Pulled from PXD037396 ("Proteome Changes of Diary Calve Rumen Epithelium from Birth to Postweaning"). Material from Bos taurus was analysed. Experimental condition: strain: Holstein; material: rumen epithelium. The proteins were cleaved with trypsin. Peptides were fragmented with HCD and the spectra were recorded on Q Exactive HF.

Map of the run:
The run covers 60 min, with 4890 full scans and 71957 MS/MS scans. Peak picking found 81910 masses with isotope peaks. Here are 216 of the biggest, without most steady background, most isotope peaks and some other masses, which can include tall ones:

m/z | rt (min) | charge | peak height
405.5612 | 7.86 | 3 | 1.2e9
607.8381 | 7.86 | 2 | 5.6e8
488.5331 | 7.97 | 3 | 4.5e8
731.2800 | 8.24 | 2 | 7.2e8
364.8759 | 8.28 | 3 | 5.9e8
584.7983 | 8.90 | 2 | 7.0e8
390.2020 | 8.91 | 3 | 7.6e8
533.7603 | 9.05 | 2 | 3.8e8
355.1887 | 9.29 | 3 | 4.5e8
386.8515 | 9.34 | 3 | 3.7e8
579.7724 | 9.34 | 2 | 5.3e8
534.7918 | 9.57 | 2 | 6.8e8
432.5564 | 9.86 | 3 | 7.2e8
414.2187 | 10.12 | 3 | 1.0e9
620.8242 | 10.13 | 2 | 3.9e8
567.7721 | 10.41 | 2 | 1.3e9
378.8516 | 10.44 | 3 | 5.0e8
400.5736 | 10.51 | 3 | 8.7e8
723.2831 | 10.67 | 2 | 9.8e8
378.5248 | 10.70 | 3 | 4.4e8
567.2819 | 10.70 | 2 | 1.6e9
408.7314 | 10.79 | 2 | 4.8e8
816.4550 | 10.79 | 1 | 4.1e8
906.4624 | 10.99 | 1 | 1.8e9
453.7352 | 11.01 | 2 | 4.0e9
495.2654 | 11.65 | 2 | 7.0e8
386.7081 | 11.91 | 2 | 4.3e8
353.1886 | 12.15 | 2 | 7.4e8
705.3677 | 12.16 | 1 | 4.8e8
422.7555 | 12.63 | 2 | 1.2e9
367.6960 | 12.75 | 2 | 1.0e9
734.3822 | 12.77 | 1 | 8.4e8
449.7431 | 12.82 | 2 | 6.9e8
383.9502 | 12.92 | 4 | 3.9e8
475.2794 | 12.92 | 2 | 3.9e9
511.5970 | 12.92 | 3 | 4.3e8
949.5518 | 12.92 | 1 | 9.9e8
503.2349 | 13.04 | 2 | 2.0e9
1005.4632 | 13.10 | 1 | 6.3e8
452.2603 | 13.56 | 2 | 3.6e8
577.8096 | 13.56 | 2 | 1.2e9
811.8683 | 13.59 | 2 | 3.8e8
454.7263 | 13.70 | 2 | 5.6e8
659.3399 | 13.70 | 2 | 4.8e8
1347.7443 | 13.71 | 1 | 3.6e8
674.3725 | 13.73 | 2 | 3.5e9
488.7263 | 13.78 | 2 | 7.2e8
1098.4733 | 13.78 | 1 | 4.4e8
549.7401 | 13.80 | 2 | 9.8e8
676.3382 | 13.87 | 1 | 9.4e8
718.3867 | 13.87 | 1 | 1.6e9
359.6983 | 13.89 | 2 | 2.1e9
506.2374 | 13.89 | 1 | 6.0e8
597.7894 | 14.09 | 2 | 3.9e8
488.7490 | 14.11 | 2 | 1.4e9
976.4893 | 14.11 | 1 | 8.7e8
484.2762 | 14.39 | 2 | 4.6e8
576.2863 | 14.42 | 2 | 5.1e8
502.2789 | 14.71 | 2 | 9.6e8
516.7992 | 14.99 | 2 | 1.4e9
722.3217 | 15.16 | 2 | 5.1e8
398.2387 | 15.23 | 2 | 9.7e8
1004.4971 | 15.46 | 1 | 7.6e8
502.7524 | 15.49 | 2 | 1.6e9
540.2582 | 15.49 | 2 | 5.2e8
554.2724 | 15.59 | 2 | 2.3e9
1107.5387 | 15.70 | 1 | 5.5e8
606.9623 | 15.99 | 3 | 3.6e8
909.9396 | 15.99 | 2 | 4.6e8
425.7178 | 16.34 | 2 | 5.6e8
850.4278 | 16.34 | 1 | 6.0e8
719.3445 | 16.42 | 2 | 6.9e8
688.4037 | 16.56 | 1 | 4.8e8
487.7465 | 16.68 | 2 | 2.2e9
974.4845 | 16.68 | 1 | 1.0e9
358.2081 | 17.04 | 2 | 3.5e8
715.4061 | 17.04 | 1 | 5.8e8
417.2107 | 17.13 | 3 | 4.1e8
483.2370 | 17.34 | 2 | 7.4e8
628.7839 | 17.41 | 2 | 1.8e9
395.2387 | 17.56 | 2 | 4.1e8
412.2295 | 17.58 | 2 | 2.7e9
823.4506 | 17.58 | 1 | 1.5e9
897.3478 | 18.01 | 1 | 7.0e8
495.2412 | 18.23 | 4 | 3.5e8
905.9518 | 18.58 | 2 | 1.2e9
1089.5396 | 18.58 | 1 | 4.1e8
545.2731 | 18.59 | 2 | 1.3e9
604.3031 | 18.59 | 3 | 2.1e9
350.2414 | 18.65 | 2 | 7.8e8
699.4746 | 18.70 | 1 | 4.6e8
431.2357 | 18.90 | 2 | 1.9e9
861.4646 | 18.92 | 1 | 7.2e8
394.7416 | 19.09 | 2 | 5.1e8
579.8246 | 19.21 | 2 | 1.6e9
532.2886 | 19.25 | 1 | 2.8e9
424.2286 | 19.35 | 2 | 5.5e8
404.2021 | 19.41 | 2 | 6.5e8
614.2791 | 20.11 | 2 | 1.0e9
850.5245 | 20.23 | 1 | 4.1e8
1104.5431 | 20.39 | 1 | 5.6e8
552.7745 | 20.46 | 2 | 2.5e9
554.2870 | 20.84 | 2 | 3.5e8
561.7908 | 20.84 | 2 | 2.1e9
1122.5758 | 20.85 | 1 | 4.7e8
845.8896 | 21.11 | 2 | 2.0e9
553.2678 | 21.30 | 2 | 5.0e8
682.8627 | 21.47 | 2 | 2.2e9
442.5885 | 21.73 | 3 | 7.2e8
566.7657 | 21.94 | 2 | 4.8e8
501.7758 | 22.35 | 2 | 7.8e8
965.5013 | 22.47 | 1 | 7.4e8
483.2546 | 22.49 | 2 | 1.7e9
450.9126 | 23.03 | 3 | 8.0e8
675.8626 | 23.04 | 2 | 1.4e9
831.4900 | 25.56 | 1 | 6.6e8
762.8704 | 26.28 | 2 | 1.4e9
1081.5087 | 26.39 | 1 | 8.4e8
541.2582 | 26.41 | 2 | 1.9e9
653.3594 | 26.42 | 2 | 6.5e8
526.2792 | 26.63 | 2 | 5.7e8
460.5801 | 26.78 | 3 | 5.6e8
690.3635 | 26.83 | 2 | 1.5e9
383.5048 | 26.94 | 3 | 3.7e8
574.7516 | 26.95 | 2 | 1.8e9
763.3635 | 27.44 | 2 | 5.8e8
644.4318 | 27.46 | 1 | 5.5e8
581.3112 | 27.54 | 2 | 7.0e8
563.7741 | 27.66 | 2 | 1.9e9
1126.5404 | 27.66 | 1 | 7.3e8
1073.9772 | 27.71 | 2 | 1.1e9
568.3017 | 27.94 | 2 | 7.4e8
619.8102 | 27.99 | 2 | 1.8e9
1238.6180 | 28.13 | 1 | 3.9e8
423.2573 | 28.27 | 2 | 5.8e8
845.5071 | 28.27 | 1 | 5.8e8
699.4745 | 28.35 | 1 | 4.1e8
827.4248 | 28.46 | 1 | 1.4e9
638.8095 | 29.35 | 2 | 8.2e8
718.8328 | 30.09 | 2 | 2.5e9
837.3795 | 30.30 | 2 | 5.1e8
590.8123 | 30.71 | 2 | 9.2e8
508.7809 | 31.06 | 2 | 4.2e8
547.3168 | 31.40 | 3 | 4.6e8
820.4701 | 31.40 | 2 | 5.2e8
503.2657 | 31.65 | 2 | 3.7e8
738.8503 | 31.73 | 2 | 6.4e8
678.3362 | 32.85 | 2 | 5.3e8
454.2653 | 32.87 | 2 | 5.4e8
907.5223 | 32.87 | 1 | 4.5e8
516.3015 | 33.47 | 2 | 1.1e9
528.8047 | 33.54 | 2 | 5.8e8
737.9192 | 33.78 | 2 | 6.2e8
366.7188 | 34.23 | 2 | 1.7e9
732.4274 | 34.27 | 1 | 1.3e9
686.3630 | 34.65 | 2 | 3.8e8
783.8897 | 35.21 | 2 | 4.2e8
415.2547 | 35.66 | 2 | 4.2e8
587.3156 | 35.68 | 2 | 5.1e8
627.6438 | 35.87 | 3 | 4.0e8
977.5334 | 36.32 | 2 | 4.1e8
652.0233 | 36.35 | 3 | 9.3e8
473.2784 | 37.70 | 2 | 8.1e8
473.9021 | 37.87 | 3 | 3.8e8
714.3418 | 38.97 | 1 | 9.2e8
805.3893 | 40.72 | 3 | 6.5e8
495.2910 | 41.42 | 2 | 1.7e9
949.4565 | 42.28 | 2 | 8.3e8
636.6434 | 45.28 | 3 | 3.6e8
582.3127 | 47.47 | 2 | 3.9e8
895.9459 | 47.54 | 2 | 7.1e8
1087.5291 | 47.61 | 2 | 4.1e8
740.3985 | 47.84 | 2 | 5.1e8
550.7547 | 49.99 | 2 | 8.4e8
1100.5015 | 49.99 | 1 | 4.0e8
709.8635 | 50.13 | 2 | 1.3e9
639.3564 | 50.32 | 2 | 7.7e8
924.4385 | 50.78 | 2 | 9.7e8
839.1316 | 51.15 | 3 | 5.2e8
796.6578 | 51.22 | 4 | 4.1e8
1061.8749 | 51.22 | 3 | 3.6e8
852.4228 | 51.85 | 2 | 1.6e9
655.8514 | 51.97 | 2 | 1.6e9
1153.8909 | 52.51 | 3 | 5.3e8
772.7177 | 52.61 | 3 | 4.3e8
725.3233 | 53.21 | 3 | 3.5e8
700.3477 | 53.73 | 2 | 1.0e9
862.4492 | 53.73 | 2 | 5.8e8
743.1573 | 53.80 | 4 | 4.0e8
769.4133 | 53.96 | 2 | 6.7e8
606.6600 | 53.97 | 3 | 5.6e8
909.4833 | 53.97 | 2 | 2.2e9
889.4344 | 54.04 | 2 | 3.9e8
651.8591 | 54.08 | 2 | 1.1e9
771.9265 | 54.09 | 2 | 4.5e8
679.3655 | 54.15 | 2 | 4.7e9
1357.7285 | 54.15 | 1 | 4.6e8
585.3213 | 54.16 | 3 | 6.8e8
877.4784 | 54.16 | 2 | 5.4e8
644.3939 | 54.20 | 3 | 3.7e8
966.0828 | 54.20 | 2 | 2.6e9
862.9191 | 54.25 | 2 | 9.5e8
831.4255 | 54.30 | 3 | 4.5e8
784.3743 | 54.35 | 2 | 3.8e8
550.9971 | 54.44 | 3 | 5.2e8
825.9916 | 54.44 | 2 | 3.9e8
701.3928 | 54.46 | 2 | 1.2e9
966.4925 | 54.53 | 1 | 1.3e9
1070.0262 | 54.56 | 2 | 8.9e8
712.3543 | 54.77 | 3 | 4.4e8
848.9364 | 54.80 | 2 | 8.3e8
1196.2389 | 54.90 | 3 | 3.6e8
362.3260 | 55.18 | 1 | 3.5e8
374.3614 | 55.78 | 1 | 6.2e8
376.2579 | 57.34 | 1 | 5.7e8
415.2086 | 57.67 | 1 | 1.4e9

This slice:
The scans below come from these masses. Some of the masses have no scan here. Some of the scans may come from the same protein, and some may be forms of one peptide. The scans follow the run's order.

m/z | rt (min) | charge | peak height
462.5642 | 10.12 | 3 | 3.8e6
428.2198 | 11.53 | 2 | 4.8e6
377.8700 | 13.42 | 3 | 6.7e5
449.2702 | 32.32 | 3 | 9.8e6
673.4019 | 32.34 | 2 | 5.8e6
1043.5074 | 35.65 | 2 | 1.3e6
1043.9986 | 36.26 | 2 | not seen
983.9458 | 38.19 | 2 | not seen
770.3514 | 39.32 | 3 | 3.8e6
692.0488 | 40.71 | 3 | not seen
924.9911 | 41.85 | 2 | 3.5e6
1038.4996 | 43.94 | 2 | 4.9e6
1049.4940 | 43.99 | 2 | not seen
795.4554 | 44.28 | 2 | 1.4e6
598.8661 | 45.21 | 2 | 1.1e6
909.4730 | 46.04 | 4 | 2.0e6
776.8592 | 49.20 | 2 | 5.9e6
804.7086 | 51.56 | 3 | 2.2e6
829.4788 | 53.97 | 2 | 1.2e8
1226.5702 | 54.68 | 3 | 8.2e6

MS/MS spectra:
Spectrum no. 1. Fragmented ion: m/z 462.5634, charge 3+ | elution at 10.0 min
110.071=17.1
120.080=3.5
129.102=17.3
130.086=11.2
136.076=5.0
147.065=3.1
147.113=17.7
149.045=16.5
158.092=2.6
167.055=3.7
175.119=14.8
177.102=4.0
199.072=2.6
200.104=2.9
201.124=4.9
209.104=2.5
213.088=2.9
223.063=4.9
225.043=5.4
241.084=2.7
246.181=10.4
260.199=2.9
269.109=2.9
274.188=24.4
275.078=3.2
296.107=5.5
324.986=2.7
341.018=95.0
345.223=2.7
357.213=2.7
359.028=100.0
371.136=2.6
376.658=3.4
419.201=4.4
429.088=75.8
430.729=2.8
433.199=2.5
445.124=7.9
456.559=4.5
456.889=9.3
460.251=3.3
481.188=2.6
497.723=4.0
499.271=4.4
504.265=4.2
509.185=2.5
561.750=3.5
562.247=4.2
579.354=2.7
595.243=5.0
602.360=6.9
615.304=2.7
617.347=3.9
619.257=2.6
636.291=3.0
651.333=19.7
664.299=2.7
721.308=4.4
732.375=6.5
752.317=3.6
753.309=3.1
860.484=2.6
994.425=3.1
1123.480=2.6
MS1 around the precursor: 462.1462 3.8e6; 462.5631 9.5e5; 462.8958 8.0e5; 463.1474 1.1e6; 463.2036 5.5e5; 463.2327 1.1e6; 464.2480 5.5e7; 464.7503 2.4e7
Plausible peptides:
1. QEMHKDLEEVK	high, 99%
From: Apolipoprotein A-I (APOA1, P15497)
Marked peaks: 110.071 -> H immonium, 129.102 -> y1-18, 130.086 -> y1-17, 147.113 -> y1, 241.084 -> b2-17, 246.181 -> y2, 357.213 -> y3-18, 371.136 -> b3-18, 376.658 -> b6-17(2+), 433.199 -> b7-17(2+), 456.559 -> p-18(3+), 456.889 -> p-17(3+), 497.723 -> b8-17(2+), 499.271 -> y8(2+), 504.265 -> y4, 509.185 -> b4-17, 561.750 -> b9-18(2+), 562.247 -> b9-17(2+), 617.347 -> y5, 636.291 -> b5-18, 732.375 -> y6, 752.317 -> b6-17, 860.484 -> y7, 994.425 -> b8-17, 1123.480 -> b9-17

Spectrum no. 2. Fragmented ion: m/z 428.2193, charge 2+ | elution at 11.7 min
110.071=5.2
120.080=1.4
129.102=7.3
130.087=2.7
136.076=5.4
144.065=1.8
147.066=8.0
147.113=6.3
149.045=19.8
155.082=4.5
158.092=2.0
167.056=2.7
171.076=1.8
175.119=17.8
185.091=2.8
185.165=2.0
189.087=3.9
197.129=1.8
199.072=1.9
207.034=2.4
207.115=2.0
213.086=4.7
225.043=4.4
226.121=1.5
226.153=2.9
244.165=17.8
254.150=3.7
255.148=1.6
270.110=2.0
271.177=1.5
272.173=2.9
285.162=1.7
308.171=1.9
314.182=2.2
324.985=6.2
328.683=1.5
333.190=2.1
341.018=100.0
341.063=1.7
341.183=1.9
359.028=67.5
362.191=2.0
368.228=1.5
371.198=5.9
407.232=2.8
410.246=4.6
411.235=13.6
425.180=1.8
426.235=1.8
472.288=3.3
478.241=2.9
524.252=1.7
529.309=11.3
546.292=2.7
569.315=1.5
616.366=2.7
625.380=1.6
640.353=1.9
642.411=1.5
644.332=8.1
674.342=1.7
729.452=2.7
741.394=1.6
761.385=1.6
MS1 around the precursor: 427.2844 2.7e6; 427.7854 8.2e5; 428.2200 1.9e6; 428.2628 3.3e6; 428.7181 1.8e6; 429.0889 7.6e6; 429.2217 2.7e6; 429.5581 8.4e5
Plausible peptides:
1. GGPDGPSIR	fairly high, 90%
From: Epoxide hydrolase 2 (EPHX2, A0ABI0NXD2)
Marked peaks: 158.092 -> y1-17, 175.119 -> y1, 271.177 -> y2-17, 362.191 -> y7-18(2+), 371.198 -> y7(2+), 472.288 -> y4, 529.309 -> y5, 644.332 -> y6, 741.394 -> y7

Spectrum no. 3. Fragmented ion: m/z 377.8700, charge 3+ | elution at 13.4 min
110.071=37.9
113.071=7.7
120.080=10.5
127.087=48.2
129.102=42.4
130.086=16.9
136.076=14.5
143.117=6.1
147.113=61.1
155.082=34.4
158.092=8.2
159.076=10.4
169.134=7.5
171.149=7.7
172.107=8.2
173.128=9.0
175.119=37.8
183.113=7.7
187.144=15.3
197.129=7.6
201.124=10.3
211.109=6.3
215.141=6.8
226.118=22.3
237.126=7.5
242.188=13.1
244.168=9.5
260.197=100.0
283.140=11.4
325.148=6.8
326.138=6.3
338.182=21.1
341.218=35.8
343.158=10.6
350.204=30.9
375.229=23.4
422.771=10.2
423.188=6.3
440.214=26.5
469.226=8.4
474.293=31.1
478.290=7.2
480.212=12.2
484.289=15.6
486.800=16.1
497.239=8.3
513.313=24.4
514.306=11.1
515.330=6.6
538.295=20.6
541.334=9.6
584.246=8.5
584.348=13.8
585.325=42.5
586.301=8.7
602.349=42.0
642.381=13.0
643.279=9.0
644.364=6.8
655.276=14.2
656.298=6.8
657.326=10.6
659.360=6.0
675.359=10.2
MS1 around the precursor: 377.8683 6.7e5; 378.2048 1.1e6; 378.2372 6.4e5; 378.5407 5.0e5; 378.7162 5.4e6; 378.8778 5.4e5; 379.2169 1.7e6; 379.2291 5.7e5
Plausible peptides:
1. QNTIHYTVR	low, 50%
From: Calpain-7 (CAPN7, E1BIX3), if the peptide is right
Marked peaks: 110.071 -> H immonium, 136.076 -> Y immonium, 158.092 -> y1-17, 175.119 -> y1, 338.182 -> y5(2+), 375.229 -> y3, 440.214 -> b4-17, 538.295 -> y4, 675.359 -> y5

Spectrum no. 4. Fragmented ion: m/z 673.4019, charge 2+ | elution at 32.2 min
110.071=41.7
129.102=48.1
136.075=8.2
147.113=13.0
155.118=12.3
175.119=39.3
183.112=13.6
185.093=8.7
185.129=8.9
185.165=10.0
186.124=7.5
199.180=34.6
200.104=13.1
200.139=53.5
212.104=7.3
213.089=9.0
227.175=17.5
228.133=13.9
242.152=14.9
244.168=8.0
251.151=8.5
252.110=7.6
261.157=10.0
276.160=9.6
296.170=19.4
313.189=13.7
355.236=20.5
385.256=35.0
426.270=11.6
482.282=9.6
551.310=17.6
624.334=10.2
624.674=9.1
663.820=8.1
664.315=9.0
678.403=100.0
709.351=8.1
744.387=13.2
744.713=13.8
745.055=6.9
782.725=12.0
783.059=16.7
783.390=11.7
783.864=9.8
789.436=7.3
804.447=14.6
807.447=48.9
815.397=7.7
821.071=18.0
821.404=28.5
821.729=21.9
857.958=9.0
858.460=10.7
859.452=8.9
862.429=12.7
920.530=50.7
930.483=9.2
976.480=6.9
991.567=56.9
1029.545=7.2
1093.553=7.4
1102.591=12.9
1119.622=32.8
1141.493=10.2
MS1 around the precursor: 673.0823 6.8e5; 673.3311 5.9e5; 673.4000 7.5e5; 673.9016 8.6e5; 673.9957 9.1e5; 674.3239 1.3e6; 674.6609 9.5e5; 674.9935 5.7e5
Plausible peptides:
1. LLQALEPVHVAR	high, 99%
From: 26S proteasome non-ATPase regulatory subunit 5 (PSMD5, Q0P5A6)
Marked peaks: 110.071 -> H immonium, 175.119 -> y1, 185.129 -> int AL, 199.180 -> a2, 200.104 -> int QA, 227.175 -> b2, 242.152 -> int LQ, 313.189 -> int LQA, 355.236 -> b3, 426.270 -> b4, 482.282 -> y4, 551.310 -> y10-18(2+), 678.403 -> y6, 789.436 -> y7-18, 807.447 -> y7, 920.530 -> y8, 991.567 -> y9, 1102.591 -> y10-17, 1119.622 -> y10

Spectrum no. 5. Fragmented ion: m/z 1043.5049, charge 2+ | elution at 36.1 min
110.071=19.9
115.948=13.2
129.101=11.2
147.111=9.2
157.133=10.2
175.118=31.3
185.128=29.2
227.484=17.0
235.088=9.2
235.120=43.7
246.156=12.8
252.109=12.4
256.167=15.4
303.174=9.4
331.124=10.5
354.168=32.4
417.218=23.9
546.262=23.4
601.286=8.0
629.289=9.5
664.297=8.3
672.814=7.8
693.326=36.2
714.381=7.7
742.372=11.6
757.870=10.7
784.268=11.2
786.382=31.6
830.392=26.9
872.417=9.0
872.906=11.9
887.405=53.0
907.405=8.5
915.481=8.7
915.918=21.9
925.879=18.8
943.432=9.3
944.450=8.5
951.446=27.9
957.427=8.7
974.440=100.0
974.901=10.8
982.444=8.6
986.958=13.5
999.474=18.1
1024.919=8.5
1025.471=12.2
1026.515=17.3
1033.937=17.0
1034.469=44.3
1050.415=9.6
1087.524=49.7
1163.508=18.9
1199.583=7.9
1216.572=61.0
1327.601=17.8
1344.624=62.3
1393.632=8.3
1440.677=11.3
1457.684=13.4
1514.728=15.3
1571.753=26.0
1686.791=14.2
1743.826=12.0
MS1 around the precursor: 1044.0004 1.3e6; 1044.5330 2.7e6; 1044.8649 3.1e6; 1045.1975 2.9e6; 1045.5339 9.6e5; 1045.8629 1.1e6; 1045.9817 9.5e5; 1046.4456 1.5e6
Plausible peptides:
1. LAASGDGGLQELSGHFENQR	high, 99%
From: Drebrin (DBN1, A0A3S5ZP47)
Marked peaks: 110.071 -> H immonium, 157.133 -> a2, 175.118 -> y1, 185.128 -> b2, 256.167 -> b3, 303.174 -> y2, 331.124 -> int ASGD, 417.218 -> y3, 546.262 -> y4, 629.289 -> b8, 664.297 -> y11-17(2+), 672.814 -> y11(2+), 693.326 -> y5, 714.381 -> a9, 742.372 -> b9, 757.870 -> y13(2+), 786.382 -> y14(2+), 830.392 -> y6, 872.417 -> y16(2+), 887.405 -> y7, 907.405 -> y17-17(2+), 915.918 -> y17(2+), 951.446 -> y18(2+), 957.427 -> y8-17, 974.440 -> y8, 982.444 -> b11-17, 986.958 -> y19(2+), 999.474 -> b11, 1087.524 -> y9, 1199.583 -> b13, 1216.572 -> y10, 1327.601 -> y11-17, 1344.624 -> y11, 1440.677 -> y12-17, 1514.728 -> y13, 1571.753 -> y14, 1686.791 -> y15, 1743.826 -> y16

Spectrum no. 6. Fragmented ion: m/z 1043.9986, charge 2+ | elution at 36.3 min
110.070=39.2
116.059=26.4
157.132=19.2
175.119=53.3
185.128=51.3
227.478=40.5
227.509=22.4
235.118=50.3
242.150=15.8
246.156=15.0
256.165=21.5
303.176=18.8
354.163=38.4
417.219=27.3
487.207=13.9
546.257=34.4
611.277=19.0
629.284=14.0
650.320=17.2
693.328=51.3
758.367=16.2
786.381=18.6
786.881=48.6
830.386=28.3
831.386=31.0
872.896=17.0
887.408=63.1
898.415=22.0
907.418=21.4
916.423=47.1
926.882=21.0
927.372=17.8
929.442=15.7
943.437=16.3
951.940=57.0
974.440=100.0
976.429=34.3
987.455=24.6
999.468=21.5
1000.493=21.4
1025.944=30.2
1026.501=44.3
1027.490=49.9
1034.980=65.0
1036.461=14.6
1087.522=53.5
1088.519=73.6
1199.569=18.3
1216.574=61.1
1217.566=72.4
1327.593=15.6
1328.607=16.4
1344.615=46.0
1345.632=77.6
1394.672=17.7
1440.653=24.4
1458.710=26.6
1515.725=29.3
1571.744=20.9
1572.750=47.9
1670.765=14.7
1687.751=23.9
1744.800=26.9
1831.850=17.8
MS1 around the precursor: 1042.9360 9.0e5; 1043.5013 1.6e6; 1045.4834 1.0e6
Relative to scan 5, the neutral mass is about 0.99 Da heavier. Shared peaks include that scan's y3, y4, y5, y6, y7, y8, y9 and y10. Shifted by that mass, divided by the ion's charge: scan 5's y11 to 1345.632, y13 to 1515.725, y13(2+) to 758.367, y14 to 1572.750, y14(2+) to 786.881.
Plausible peptides:
1. LAASGDGGLQ[Deamidated]ELSGHFENQR	fairly high, 85%
From: Drebrin (DBN1, A0A3S5ZP47)
Marked peaks: 110.070 -> H immonium, 157.132 -> a2, 175.119 -> y1, 185.128 -> b2, 256.165 -> b3, 303.176 -> y2, 417.219 -> y3, 546.257 -> y4, 611.277 -> b8-18, 629.284 -> b8, 693.328 -> y5, 758.367 -> y13(2+), 786.881 -> y14(2+), 830.386 -> y6, 872.896 -> y16(2+), 887.408 -> y7, 907.418 -> y17-18(2+), 916.423 -> y17(2+), 943.437 -> y18-17(2+), 951.940 -> y18(2+), 974.440 -> y8, 987.455 -> y19(2+), 1034.980 -> p-18(2+), 1087.522 -> y9, 1216.574 -> y10, 1327.593 -> y11-18, 1328.607 -> y11-17, 1345.632 -> y11, 1394.672 -> b15, 1458.710 -> y12, 1515.725 -> y13, 1572.750 -> y14, 1670.765 -> b17, 1687.751 -> y15, 1744.800 -> y16, 1831.850 -> y17

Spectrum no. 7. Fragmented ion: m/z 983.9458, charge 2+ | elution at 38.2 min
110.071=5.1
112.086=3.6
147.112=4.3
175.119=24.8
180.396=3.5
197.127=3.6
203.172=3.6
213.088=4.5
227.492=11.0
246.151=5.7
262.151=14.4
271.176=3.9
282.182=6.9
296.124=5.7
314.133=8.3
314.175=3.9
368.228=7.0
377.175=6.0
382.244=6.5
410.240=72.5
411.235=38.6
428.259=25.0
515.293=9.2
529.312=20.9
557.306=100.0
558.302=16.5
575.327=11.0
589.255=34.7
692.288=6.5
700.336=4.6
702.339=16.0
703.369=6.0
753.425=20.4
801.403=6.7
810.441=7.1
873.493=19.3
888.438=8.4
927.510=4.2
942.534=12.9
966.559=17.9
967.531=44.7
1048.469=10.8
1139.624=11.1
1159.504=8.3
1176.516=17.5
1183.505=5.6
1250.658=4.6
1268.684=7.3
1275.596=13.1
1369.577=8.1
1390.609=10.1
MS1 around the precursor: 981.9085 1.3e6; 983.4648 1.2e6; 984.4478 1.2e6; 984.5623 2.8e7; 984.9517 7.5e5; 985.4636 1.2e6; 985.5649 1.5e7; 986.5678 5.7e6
Plausible peptides:
1. SGSPDTFVQC[Carbamidomethyl]SVLPDDSR	high, 99%
From: Synaptotagmin-like protein 1 (SYTL1, E1BBK9)
Marked peaks: 112.086 -> R-17 immonium, 175.119 -> y1, 262.151 -> y2, 296.124 -> int PDT-18, 314.133 -> int PDT, 377.175 -> y3, 589.255 -> y5, 692.288 -> b7, 702.339 -> y6, 801.403 -> y7, 888.438 -> y8, 1048.469 -> y9, 1159.504 -> y10-17, 1176.516 -> y10, 1275.596 -> y11

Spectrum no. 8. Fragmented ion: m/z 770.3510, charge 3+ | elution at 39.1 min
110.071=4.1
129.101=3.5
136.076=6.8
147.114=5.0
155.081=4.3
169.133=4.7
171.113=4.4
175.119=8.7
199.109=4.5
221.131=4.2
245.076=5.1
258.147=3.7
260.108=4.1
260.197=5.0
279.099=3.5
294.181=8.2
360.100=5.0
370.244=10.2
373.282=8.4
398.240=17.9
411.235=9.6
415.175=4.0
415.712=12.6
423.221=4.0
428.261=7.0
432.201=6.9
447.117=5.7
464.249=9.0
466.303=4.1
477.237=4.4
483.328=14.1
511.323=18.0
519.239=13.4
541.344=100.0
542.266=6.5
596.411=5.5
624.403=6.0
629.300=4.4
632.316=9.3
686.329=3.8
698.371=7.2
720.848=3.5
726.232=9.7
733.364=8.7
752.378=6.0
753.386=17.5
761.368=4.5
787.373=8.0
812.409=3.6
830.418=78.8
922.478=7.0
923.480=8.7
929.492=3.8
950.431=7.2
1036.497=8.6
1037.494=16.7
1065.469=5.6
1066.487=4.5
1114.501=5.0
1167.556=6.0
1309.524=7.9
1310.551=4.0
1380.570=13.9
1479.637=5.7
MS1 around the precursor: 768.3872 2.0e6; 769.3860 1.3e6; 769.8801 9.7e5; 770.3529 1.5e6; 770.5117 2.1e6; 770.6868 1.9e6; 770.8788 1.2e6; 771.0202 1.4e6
Plausible peptides:
1. HFSGLSGTYDEDAVPTLSPC[Carbamidomethyl]R	high, 99%
From: Cytochrome b-c1 complex subunit 1, mitochondrial (UQCRC1, P31800)
Marked peaks: 110.071 -> H immonium, 136.076 -> Y immonium, 175.119 -> y1, 415.175 -> y3-17, 415.712 -> y7(2+), 432.201 -> y3, 519.239 -> y4, 542.266 -> b5, 629.300 -> b6, 632.316 -> y5, 686.329 -> b7, 733.364 -> y6, 787.373 -> b8, 812.409 -> y7-18, 830.418 -> y7, 929.492 -> y8, 950.431 -> b9, 1065.469 -> b10, 1309.524 -> b12, 1380.570 -> b13, 1479.637 -> b14

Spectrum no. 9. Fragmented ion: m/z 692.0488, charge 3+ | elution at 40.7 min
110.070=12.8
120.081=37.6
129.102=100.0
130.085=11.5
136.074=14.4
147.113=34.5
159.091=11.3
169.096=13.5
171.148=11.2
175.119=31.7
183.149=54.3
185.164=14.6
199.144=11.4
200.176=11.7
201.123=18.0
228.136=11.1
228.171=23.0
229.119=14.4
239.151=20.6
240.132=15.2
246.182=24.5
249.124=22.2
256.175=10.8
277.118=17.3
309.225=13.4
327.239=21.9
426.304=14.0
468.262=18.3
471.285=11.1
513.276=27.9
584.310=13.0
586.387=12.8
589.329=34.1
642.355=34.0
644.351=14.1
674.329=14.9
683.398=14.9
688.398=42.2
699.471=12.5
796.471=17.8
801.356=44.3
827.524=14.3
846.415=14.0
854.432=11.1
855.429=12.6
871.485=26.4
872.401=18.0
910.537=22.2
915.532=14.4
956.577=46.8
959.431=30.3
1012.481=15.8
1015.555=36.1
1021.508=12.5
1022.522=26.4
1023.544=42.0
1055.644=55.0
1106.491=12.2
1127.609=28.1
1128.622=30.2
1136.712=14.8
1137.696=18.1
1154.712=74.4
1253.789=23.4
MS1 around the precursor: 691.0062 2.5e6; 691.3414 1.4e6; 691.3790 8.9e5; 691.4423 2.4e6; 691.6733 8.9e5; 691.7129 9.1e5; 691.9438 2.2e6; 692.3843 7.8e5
Plausible peptides:
1. EKYPSIQVIGGNVVTAAQAK via the M+1 peak	medium, 80%
From: Inosine-5'-monophosphate dehydrogenase 2 (IMPDH2, Q3SWY3), if the peptide is right
Marked peaks: 129.102 -> y1-18, 130.085 -> y1-17, 136.074 -> Y immonium, 147.113 -> y1, 201.123 -> y2-17, 240.132 -> b2-18, 589.329 -> y6, 688.398 -> y7, 1015.555 -> y11, 1128.622 -> y12

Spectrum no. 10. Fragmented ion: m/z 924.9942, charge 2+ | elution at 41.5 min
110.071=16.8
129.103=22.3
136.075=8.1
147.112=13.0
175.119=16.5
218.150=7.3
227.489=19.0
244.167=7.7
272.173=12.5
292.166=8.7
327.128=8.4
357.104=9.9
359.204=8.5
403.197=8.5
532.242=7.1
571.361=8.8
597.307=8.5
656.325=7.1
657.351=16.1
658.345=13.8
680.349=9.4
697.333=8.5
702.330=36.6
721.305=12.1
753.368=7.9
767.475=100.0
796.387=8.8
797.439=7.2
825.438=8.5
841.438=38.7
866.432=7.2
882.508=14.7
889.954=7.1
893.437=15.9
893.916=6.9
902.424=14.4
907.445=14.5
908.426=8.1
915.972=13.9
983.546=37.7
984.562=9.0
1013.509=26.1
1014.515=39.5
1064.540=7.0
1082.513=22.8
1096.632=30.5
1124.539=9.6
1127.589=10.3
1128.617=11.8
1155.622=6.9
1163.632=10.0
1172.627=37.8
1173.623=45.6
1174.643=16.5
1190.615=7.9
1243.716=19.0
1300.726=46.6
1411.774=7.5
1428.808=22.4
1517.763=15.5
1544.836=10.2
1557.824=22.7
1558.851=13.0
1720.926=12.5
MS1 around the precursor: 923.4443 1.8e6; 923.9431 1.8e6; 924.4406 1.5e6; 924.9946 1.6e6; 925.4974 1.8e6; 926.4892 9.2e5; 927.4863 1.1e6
Plausible peptides:
1. KYEQGFITDPVVLSPR	high, 99%
From: Inosine-5'-monophosphate dehydrogenase 2 (IMPDH2, Q3SWY3)
Marked peaks: 136.075 -> Y immonium, 175.119 -> y1, 272.173 -> y2, 292.166 -> b2, 359.204 -> y3, 403.197 -> b3-18, 532.242 -> b4-17, 571.361 -> y5, 680.349 -> b12-18(2+), 753.368 -> b6, 767.475 -> y7, 866.432 -> b7, 882.508 -> y8, 983.546 -> y9, 1082.513 -> b9, 1096.632 -> y10, 1243.716 -> y11, 1300.726 -> y12, 1411.774 -> y13-17, 1428.808 -> y13, 1557.824 -> y14

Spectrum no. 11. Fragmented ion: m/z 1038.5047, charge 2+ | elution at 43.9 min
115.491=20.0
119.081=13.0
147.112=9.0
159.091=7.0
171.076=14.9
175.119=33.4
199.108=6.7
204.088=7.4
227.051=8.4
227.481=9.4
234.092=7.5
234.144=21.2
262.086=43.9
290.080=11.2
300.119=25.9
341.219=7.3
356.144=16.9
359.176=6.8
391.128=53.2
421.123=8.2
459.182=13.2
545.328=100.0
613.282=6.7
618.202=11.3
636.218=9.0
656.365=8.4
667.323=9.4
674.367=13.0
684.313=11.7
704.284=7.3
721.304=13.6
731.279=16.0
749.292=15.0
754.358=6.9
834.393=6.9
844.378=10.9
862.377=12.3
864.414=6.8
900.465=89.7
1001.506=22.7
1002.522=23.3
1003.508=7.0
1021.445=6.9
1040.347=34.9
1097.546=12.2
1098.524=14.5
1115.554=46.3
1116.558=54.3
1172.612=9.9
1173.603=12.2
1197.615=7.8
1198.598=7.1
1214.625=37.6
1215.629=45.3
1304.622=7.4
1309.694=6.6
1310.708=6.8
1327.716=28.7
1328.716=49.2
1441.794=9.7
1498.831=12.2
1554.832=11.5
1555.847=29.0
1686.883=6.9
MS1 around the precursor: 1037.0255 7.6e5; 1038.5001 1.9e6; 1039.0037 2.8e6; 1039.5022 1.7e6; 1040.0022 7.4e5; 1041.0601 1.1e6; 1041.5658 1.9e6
Plausible peptides:
1. TC[Carbamidomethyl]EMGGLLVNTPEEPTLSK	high, 99%
From: Epoxide hydrolase 2 (EPHX2, A0ABI0NXD2)
Marked peaks: 147.112 -> y1, 199.108 -> int TP, 234.092 -> a2, 234.144 -> y2, 262.086 -> b2, 290.080 -> int C[Carbamidomethyl]E, 341.219 -> int GGLL, 356.144 -> int PEE, 359.176 -> int MGGL, 391.128 -> b3, 421.123 -> int C[Carbamidomethyl]EM, 545.328 -> y5, 618.202 -> b6-18, 656.365 -> y6-18, 674.367 -> y6, 721.304 -> a7, 731.279 -> b7-18, 749.292 -> b7, 862.377 -> b8, 900.465 -> y8, 1001.506 -> y9, 1097.546 -> y10-18, 1098.524 -> y10-17, 1115.554 -> y10, 1116.558 -> y10 isotope, 1214.625 -> y11, 1215.629 -> y11 isotope, 1309.694 -> y12-18, 1310.708 -> y12-18 isotope, 1327.716 -> y12, 1554.832 -> y15

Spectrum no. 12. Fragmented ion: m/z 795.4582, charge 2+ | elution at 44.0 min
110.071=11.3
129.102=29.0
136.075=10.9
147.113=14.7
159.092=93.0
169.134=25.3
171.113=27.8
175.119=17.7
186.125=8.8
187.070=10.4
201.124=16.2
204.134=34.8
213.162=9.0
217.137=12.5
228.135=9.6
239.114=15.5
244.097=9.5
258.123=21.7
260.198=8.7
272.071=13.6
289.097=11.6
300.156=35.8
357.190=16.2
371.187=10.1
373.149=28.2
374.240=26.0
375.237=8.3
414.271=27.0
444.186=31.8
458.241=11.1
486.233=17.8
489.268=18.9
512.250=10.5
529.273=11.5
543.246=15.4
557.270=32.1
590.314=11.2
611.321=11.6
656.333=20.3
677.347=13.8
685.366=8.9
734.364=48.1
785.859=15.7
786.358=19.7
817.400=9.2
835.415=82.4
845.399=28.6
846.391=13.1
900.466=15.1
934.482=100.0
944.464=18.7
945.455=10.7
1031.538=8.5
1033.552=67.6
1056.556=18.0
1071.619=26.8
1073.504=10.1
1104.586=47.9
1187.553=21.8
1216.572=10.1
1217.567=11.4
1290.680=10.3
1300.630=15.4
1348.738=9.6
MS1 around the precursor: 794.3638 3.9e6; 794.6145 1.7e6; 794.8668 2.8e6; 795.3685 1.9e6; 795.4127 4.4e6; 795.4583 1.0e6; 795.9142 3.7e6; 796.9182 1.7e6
Plausible peptides:
1. KINYPMLQAAVTLK	fairly high, 90%
From: Epoxide hydrolase 2 (EPHX2, A0ABI0NXD2)
Marked peaks: 129.102 -> y1-18, 136.075 -> Y immonium, 147.113 -> y1, 260.198 -> y2, 1071.619 -> y10, 1348.738 -> y12
Further peaks fit a co-eluting peptide: QC[Carbamidomethyl]LNEVC[Carbamidomethyl]FYSLR, charge 2, m/z 794.87; its peaks: 175.119 -> y1, 289.097 -> b2, 375.237 -> y3, 685.366 -> y5, 845.399 -> y6, 944.464 -> y7, 1073.504 -> y8, 1187.553 -> y9, 1300.630 -> y10

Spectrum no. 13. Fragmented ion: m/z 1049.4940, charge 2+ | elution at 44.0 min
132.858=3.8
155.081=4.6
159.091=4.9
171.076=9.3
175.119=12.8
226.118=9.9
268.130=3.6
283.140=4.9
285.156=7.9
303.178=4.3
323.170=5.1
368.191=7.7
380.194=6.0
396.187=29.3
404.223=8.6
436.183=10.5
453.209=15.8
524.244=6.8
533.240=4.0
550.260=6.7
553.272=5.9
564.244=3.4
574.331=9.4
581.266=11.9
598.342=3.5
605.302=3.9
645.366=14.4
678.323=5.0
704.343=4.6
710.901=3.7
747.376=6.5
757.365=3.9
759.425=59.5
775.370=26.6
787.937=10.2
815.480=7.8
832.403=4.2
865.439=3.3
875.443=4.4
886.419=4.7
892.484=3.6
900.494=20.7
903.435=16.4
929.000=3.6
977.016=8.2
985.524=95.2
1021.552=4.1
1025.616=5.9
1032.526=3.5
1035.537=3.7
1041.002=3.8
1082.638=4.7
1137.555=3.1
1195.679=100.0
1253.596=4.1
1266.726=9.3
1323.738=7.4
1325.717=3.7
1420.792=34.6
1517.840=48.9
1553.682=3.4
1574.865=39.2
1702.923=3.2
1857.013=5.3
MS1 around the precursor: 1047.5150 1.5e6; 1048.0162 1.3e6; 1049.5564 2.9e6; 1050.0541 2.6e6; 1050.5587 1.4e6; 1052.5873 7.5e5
Plausible peptides:
1. TC[Carbamidomethyl]EMGGLLVNTPEEPTLSK plus a sodium ion in place of a proton (+21.982 Da), site not determined	very low, 30%
2. DFTPTDMAEFAARAALSAGR	very low, 15%
From: Epoxide hydrolase 2 (EPHX2, A0ABI0NXD2), if the peptide is right
Marked peaks, assuming the first: 1137.555 -> y10, 1553.682 -> b14

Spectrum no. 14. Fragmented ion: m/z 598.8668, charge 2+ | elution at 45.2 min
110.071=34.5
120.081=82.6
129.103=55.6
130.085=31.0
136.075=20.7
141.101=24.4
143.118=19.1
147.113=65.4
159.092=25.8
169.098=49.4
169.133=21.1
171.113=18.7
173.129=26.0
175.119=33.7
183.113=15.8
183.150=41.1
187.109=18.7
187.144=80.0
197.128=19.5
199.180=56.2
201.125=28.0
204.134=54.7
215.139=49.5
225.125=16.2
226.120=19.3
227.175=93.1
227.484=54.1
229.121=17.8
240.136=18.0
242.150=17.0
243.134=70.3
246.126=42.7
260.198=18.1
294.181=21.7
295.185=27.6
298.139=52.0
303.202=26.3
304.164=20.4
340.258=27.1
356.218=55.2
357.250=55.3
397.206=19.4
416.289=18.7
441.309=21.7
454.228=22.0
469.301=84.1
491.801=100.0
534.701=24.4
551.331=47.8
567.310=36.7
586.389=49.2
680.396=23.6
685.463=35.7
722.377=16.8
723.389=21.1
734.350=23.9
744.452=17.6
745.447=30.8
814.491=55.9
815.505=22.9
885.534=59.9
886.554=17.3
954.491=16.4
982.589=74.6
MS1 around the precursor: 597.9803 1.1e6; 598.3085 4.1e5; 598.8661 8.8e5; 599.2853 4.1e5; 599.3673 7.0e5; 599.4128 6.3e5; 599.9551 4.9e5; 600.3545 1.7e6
Plausible peptides:
1. ITPAEVGILVGK	high, 99%
From: Profilin-1 (PFN1, P02584)
Marked peaks: 129.103 -> y1-18, 130.085 -> y1-17, 147.113 -> y1, 187.109 -> y2-17, 187.144 -> a2, 197.128 -> b2-18, 204.134 -> y2, 215.139 -> b2, 294.181 -> b3-18, 298.139 -> int PAE, 303.202 -> y3, 397.206 -> int PAEV, 416.289 -> y4, 454.228 -> int PAEVG, 491.801 -> y10(2+), 567.310 -> int PAEVGI, 586.389 -> y6, 685.463 -> y7, 814.491 -> y8, 885.534 -> y9, 982.589 -> y10

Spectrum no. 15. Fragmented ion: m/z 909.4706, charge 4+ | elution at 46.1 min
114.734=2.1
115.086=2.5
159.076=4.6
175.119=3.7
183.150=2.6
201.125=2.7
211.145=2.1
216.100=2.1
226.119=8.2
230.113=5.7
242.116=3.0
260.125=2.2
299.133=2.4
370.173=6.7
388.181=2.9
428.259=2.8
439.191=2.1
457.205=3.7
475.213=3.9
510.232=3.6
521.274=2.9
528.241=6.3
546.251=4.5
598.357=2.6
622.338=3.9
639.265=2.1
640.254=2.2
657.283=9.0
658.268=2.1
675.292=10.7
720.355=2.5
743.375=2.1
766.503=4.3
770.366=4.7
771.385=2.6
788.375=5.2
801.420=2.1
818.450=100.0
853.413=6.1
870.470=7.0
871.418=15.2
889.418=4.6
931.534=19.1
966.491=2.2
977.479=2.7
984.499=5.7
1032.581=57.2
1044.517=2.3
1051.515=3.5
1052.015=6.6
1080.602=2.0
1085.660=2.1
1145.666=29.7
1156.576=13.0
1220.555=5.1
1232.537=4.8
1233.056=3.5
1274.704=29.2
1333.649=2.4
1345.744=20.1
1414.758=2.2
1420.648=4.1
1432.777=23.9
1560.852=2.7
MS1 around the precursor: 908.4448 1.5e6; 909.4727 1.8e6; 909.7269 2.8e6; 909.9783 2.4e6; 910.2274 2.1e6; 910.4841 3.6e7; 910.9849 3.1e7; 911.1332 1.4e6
Plausible peptides:
1. VTGVQLLQTSAPQPISC[Carbamidomethyl]DPSTMTHGYVPIKPGVR	fairly high, 90%
From: Epoxide hydrolase 2 (EPHX2, A0ABI0NXD2)
Marked peaks: 175.119 -> y1, 201.125 -> b2, 428.259 -> y4, 598.357 -> b6, 766.503 -> y7, 771.385 -> y21(3+), 870.470 -> y16(2+), 1051.515 -> y19(2+), 1052.015 -> y19(2+) isotope, 1080.602 -> b11-18, 1085.660 -> y10, 1156.576 -> y21(2+)

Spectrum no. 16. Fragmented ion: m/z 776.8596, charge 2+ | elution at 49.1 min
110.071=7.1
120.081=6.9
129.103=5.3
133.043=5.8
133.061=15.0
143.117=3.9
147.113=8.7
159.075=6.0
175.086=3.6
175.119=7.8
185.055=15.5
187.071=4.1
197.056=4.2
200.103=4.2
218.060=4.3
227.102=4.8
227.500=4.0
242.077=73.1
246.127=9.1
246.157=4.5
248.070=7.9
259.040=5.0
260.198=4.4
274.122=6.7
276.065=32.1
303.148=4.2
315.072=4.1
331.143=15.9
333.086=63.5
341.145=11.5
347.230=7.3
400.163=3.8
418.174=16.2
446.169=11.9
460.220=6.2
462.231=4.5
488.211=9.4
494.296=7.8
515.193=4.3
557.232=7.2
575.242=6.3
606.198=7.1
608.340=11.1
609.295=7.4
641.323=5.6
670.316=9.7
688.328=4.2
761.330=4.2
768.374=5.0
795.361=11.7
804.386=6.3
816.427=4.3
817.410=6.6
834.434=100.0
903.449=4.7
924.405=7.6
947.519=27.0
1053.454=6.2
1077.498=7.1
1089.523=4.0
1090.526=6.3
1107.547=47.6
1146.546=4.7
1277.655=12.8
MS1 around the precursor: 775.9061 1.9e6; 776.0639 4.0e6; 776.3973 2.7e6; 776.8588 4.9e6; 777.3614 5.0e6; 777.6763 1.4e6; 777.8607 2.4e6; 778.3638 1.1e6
Plausible peptides:
1. DC[Carbamidomethyl]GIC[Carbamidomethyl]LPENFSIK	high, 99%
From: Epoxide hydrolase 2 (EPHX2, A0ABI0NXD2)
Marked peaks: 120.081 -> F immonium, 129.103 -> y1-18, 133.043 -> C(cam) immonium, 147.113 -> y1, 218.060 -> int C[Carbamidomethyl]G, 227.102 -> int PE, 246.127 -> int IC[Carbamidomethyl]-28, 248.070 -> a2, 260.198 -> y2, 274.122 -> int IC[Carbamidomethyl], 276.065 -> b2, 315.072 -> b3-18, 331.143 -> int C[Carbamidomethyl]GI, 333.086 -> b3, 341.145 -> int PEN, 347.230 -> y3, 418.174 -> a4, 446.169 -> b4, 462.231 -> int NFSI, 488.211 -> int PENF, 494.296 -> y4, 575.242 -> int PENFS, 606.198 -> b5, 608.340 -> y5, 688.328 -> int PENFSI, 816.427 -> y7-18, 817.410 -> y7-17, 834.434 -> y7, 947.519 -> y8, 1090.526 -> y9-17, 1107.547 -> y9, 1277.655 -> y11

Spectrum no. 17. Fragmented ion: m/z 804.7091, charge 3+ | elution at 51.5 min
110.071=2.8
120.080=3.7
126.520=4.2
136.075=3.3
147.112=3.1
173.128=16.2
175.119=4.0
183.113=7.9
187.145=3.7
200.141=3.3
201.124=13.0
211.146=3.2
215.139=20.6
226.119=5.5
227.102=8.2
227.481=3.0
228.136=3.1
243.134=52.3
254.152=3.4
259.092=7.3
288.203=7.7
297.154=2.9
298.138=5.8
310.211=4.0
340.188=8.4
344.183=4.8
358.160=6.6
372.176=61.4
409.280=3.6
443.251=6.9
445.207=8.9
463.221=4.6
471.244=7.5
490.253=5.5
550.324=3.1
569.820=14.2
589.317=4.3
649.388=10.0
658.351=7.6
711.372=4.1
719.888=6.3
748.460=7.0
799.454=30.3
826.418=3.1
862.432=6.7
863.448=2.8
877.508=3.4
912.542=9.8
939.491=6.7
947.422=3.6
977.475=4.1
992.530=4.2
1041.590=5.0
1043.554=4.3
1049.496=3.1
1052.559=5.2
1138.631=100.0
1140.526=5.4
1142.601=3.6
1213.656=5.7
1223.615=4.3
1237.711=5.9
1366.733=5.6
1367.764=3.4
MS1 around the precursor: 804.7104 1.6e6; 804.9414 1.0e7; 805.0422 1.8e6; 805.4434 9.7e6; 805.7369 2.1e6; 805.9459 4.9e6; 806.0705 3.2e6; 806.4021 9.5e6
Plausible peptides:
1. SLNPMFNHTMVYDGFGPTDLR	fairly high, 90%
From: Synaptotagmin-like protein 1 (SYTL1, E1BBK9)
Marked peaks: 110.071 -> H immonium, 120.080 -> F immonium, 136.075 -> Y immonium, 173.128 -> a2, 175.119 -> y1, 183.113 -> b2-18, 201.124 -> b2, 288.203 -> y2, 297.154 -> b3-18, 298.138 -> b3-17, 658.351 -> y6, 862.432 -> y8, 977.475 -> y9, 1049.496 -> y18(2+), 1140.526 -> y10
Further peaks fit a co-eluting peptide: IEEVPELPLVVEDK, charge 2, m/z 804.94; its peaks: 147.112 -> y1, 243.134 -> b2, 372.176 -> b3, 471.244 -> b4, 490.253 -> y4, 589.317 -> y5, 799.454 -> y7, 912.542 -> y8, 1041.590 -> y9, 1138.631 -> y10, 1237.711 -> y11

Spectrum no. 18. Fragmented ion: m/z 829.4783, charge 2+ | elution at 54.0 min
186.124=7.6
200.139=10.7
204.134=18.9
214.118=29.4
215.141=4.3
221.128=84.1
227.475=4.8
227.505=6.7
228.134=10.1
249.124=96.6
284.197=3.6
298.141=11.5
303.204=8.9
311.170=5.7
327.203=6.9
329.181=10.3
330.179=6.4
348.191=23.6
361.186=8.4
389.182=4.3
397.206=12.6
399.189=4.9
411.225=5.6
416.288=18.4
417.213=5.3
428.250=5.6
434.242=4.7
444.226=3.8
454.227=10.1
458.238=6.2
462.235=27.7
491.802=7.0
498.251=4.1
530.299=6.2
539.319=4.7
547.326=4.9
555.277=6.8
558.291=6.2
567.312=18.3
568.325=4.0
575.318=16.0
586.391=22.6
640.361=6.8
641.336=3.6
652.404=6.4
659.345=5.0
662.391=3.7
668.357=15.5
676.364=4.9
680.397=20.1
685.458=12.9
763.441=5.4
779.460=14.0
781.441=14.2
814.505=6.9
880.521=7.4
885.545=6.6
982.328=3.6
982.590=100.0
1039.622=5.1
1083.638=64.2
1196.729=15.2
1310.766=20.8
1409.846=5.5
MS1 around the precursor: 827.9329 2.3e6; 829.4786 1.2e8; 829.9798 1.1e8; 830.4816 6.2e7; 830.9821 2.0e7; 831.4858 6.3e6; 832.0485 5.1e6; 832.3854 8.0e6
Relative to scan 14, the neutral mass is about 461.22 Da heavier. The peaks in common include that scan's y3, y4, y6, y7, y8, y9, y10 and y10(2+). Shifted by that mass: that scan's b2 to 676.364 (b6 here).
Plausible peptides:
1. TFVNITPAEVGILVGK	high, 99%
From: Profilin-1 (PFN1, P02584)
Marked peaks: 186.124 -> y2-18, 200.139 -> int NI-28, 204.134 -> y2, 214.118 -> int VN, 215.141 -> int IT, 221.128 -> a2, 228.134 -> int NI, 249.124 -> b2, 284.197 -> int GIL, 298.141 -> int PAE, 303.204 -> y3, 311.170 -> int NIT-18, 327.203 -> int VNI, 329.181 -> int NIT, 330.179 -> b3-18, 348.191 -> b3, 361.186 -> int FVN, 397.206 -> int PAEV, 399.189 -> int TPAE, 416.288 -> y4, 428.250 -> int VNIT, 434.242 -> a4, 444.226 -> b4-18, 454.227 -> int PAEVG, 462.235 -> b4, 491.802 -> y10(2+), 547.326 -> a5, 558.291 -> b5-17, 567.312 -> int PAEVGI, 575.318 -> b5, 586.391 -> y6, 659.345 -> b6-17, 676.364 -> b6, 685.458 -> y7, 814.505 -> y8, 885.545 -> y9, 982.590 -> y10, 1083.638 -> y11, 1196.729 -> y12, 1310.766 -> y13, 1409.846 -> y14

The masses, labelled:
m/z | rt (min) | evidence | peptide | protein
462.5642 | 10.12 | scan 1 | QEMHKDLEEVK | APOA1
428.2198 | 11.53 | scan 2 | GGPDGPSIR | EPHX2
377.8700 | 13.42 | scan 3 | QNTIHYTVR (only a guess) | CAPN7, if the peptide is right
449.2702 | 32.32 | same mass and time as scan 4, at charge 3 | LLQALEPVHVAR | PSMD5
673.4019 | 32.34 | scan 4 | LLQALEPVHVAR | PSMD5
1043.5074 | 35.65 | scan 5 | LAASGDGGLQELSGHFENQR | DBN1
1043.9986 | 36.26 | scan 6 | LAASGDGGLQ[Deamidated]ELSGHFENQR | DBN1
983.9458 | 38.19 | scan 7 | SGSPDTFVQC[Carbamidomethyl]SVLPDDSR | SYTL1
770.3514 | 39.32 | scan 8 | HFSGLSGTYDEDAVPTLSPC[Carbamidomethyl]R | UQCRC1
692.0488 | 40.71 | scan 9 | EKYPSIQVIGGNVVTAAQAK via the M+1 peak (uncertain) | IMPDH2, if the peptide is right
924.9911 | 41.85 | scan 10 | KYEQGFITDPVVLSPR | IMPDH2
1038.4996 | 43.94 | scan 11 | TC[Carbamidomethyl]EMGGLLVNTPEEPTLSK | EPHX2
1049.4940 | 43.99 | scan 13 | TC[Carbamidomethyl]EMGGLLVNTPEEPTLSK plus a sodium ion in place of a proton (+21.982 Da), site not determined (only a guess) | EPHX2, if the peptide is right
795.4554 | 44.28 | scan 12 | KINYPMLQAAVTLK | EPHX2
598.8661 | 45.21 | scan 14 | ITPAEVGILVGK | PFN1
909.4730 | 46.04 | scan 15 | VTGVQLLQTSAPQPISC[Carbamidomethyl]DPSTMTHGYVPIKPGVR | EPHX2
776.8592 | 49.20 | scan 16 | DC[Carbamidomethyl]GIC[Carbamidomethyl]LPENFSIK | EPHX2
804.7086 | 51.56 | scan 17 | SLNPMFNHTMVYDGFGPTDLR | SYTL1
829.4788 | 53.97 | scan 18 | TFVNITPAEVGILVGK | PFN1
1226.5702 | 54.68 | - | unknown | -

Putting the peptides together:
- Scans 2, 11, 12, 15 and 16: 5 peptides of Epoxide hydrolase 2 (EPHX2, A0ABI0NXD2). These scans cover residues 44-52, 77-89, 100-113, 216-249 and 422-440 of its 555 residues. Scan 13 may belong here too.
- Scans 7 and 17: 2 peptides of Synaptotagmin-like protein 1 (SYTL1, E1BBK9). These scans cover residues 461-478 and 490-510 of its 598 residues.
- Scans 14 and 18: 2 peptides of Profilin-1 (PFN1, P02584). These scans cover residues 39-54 of its 140 residues.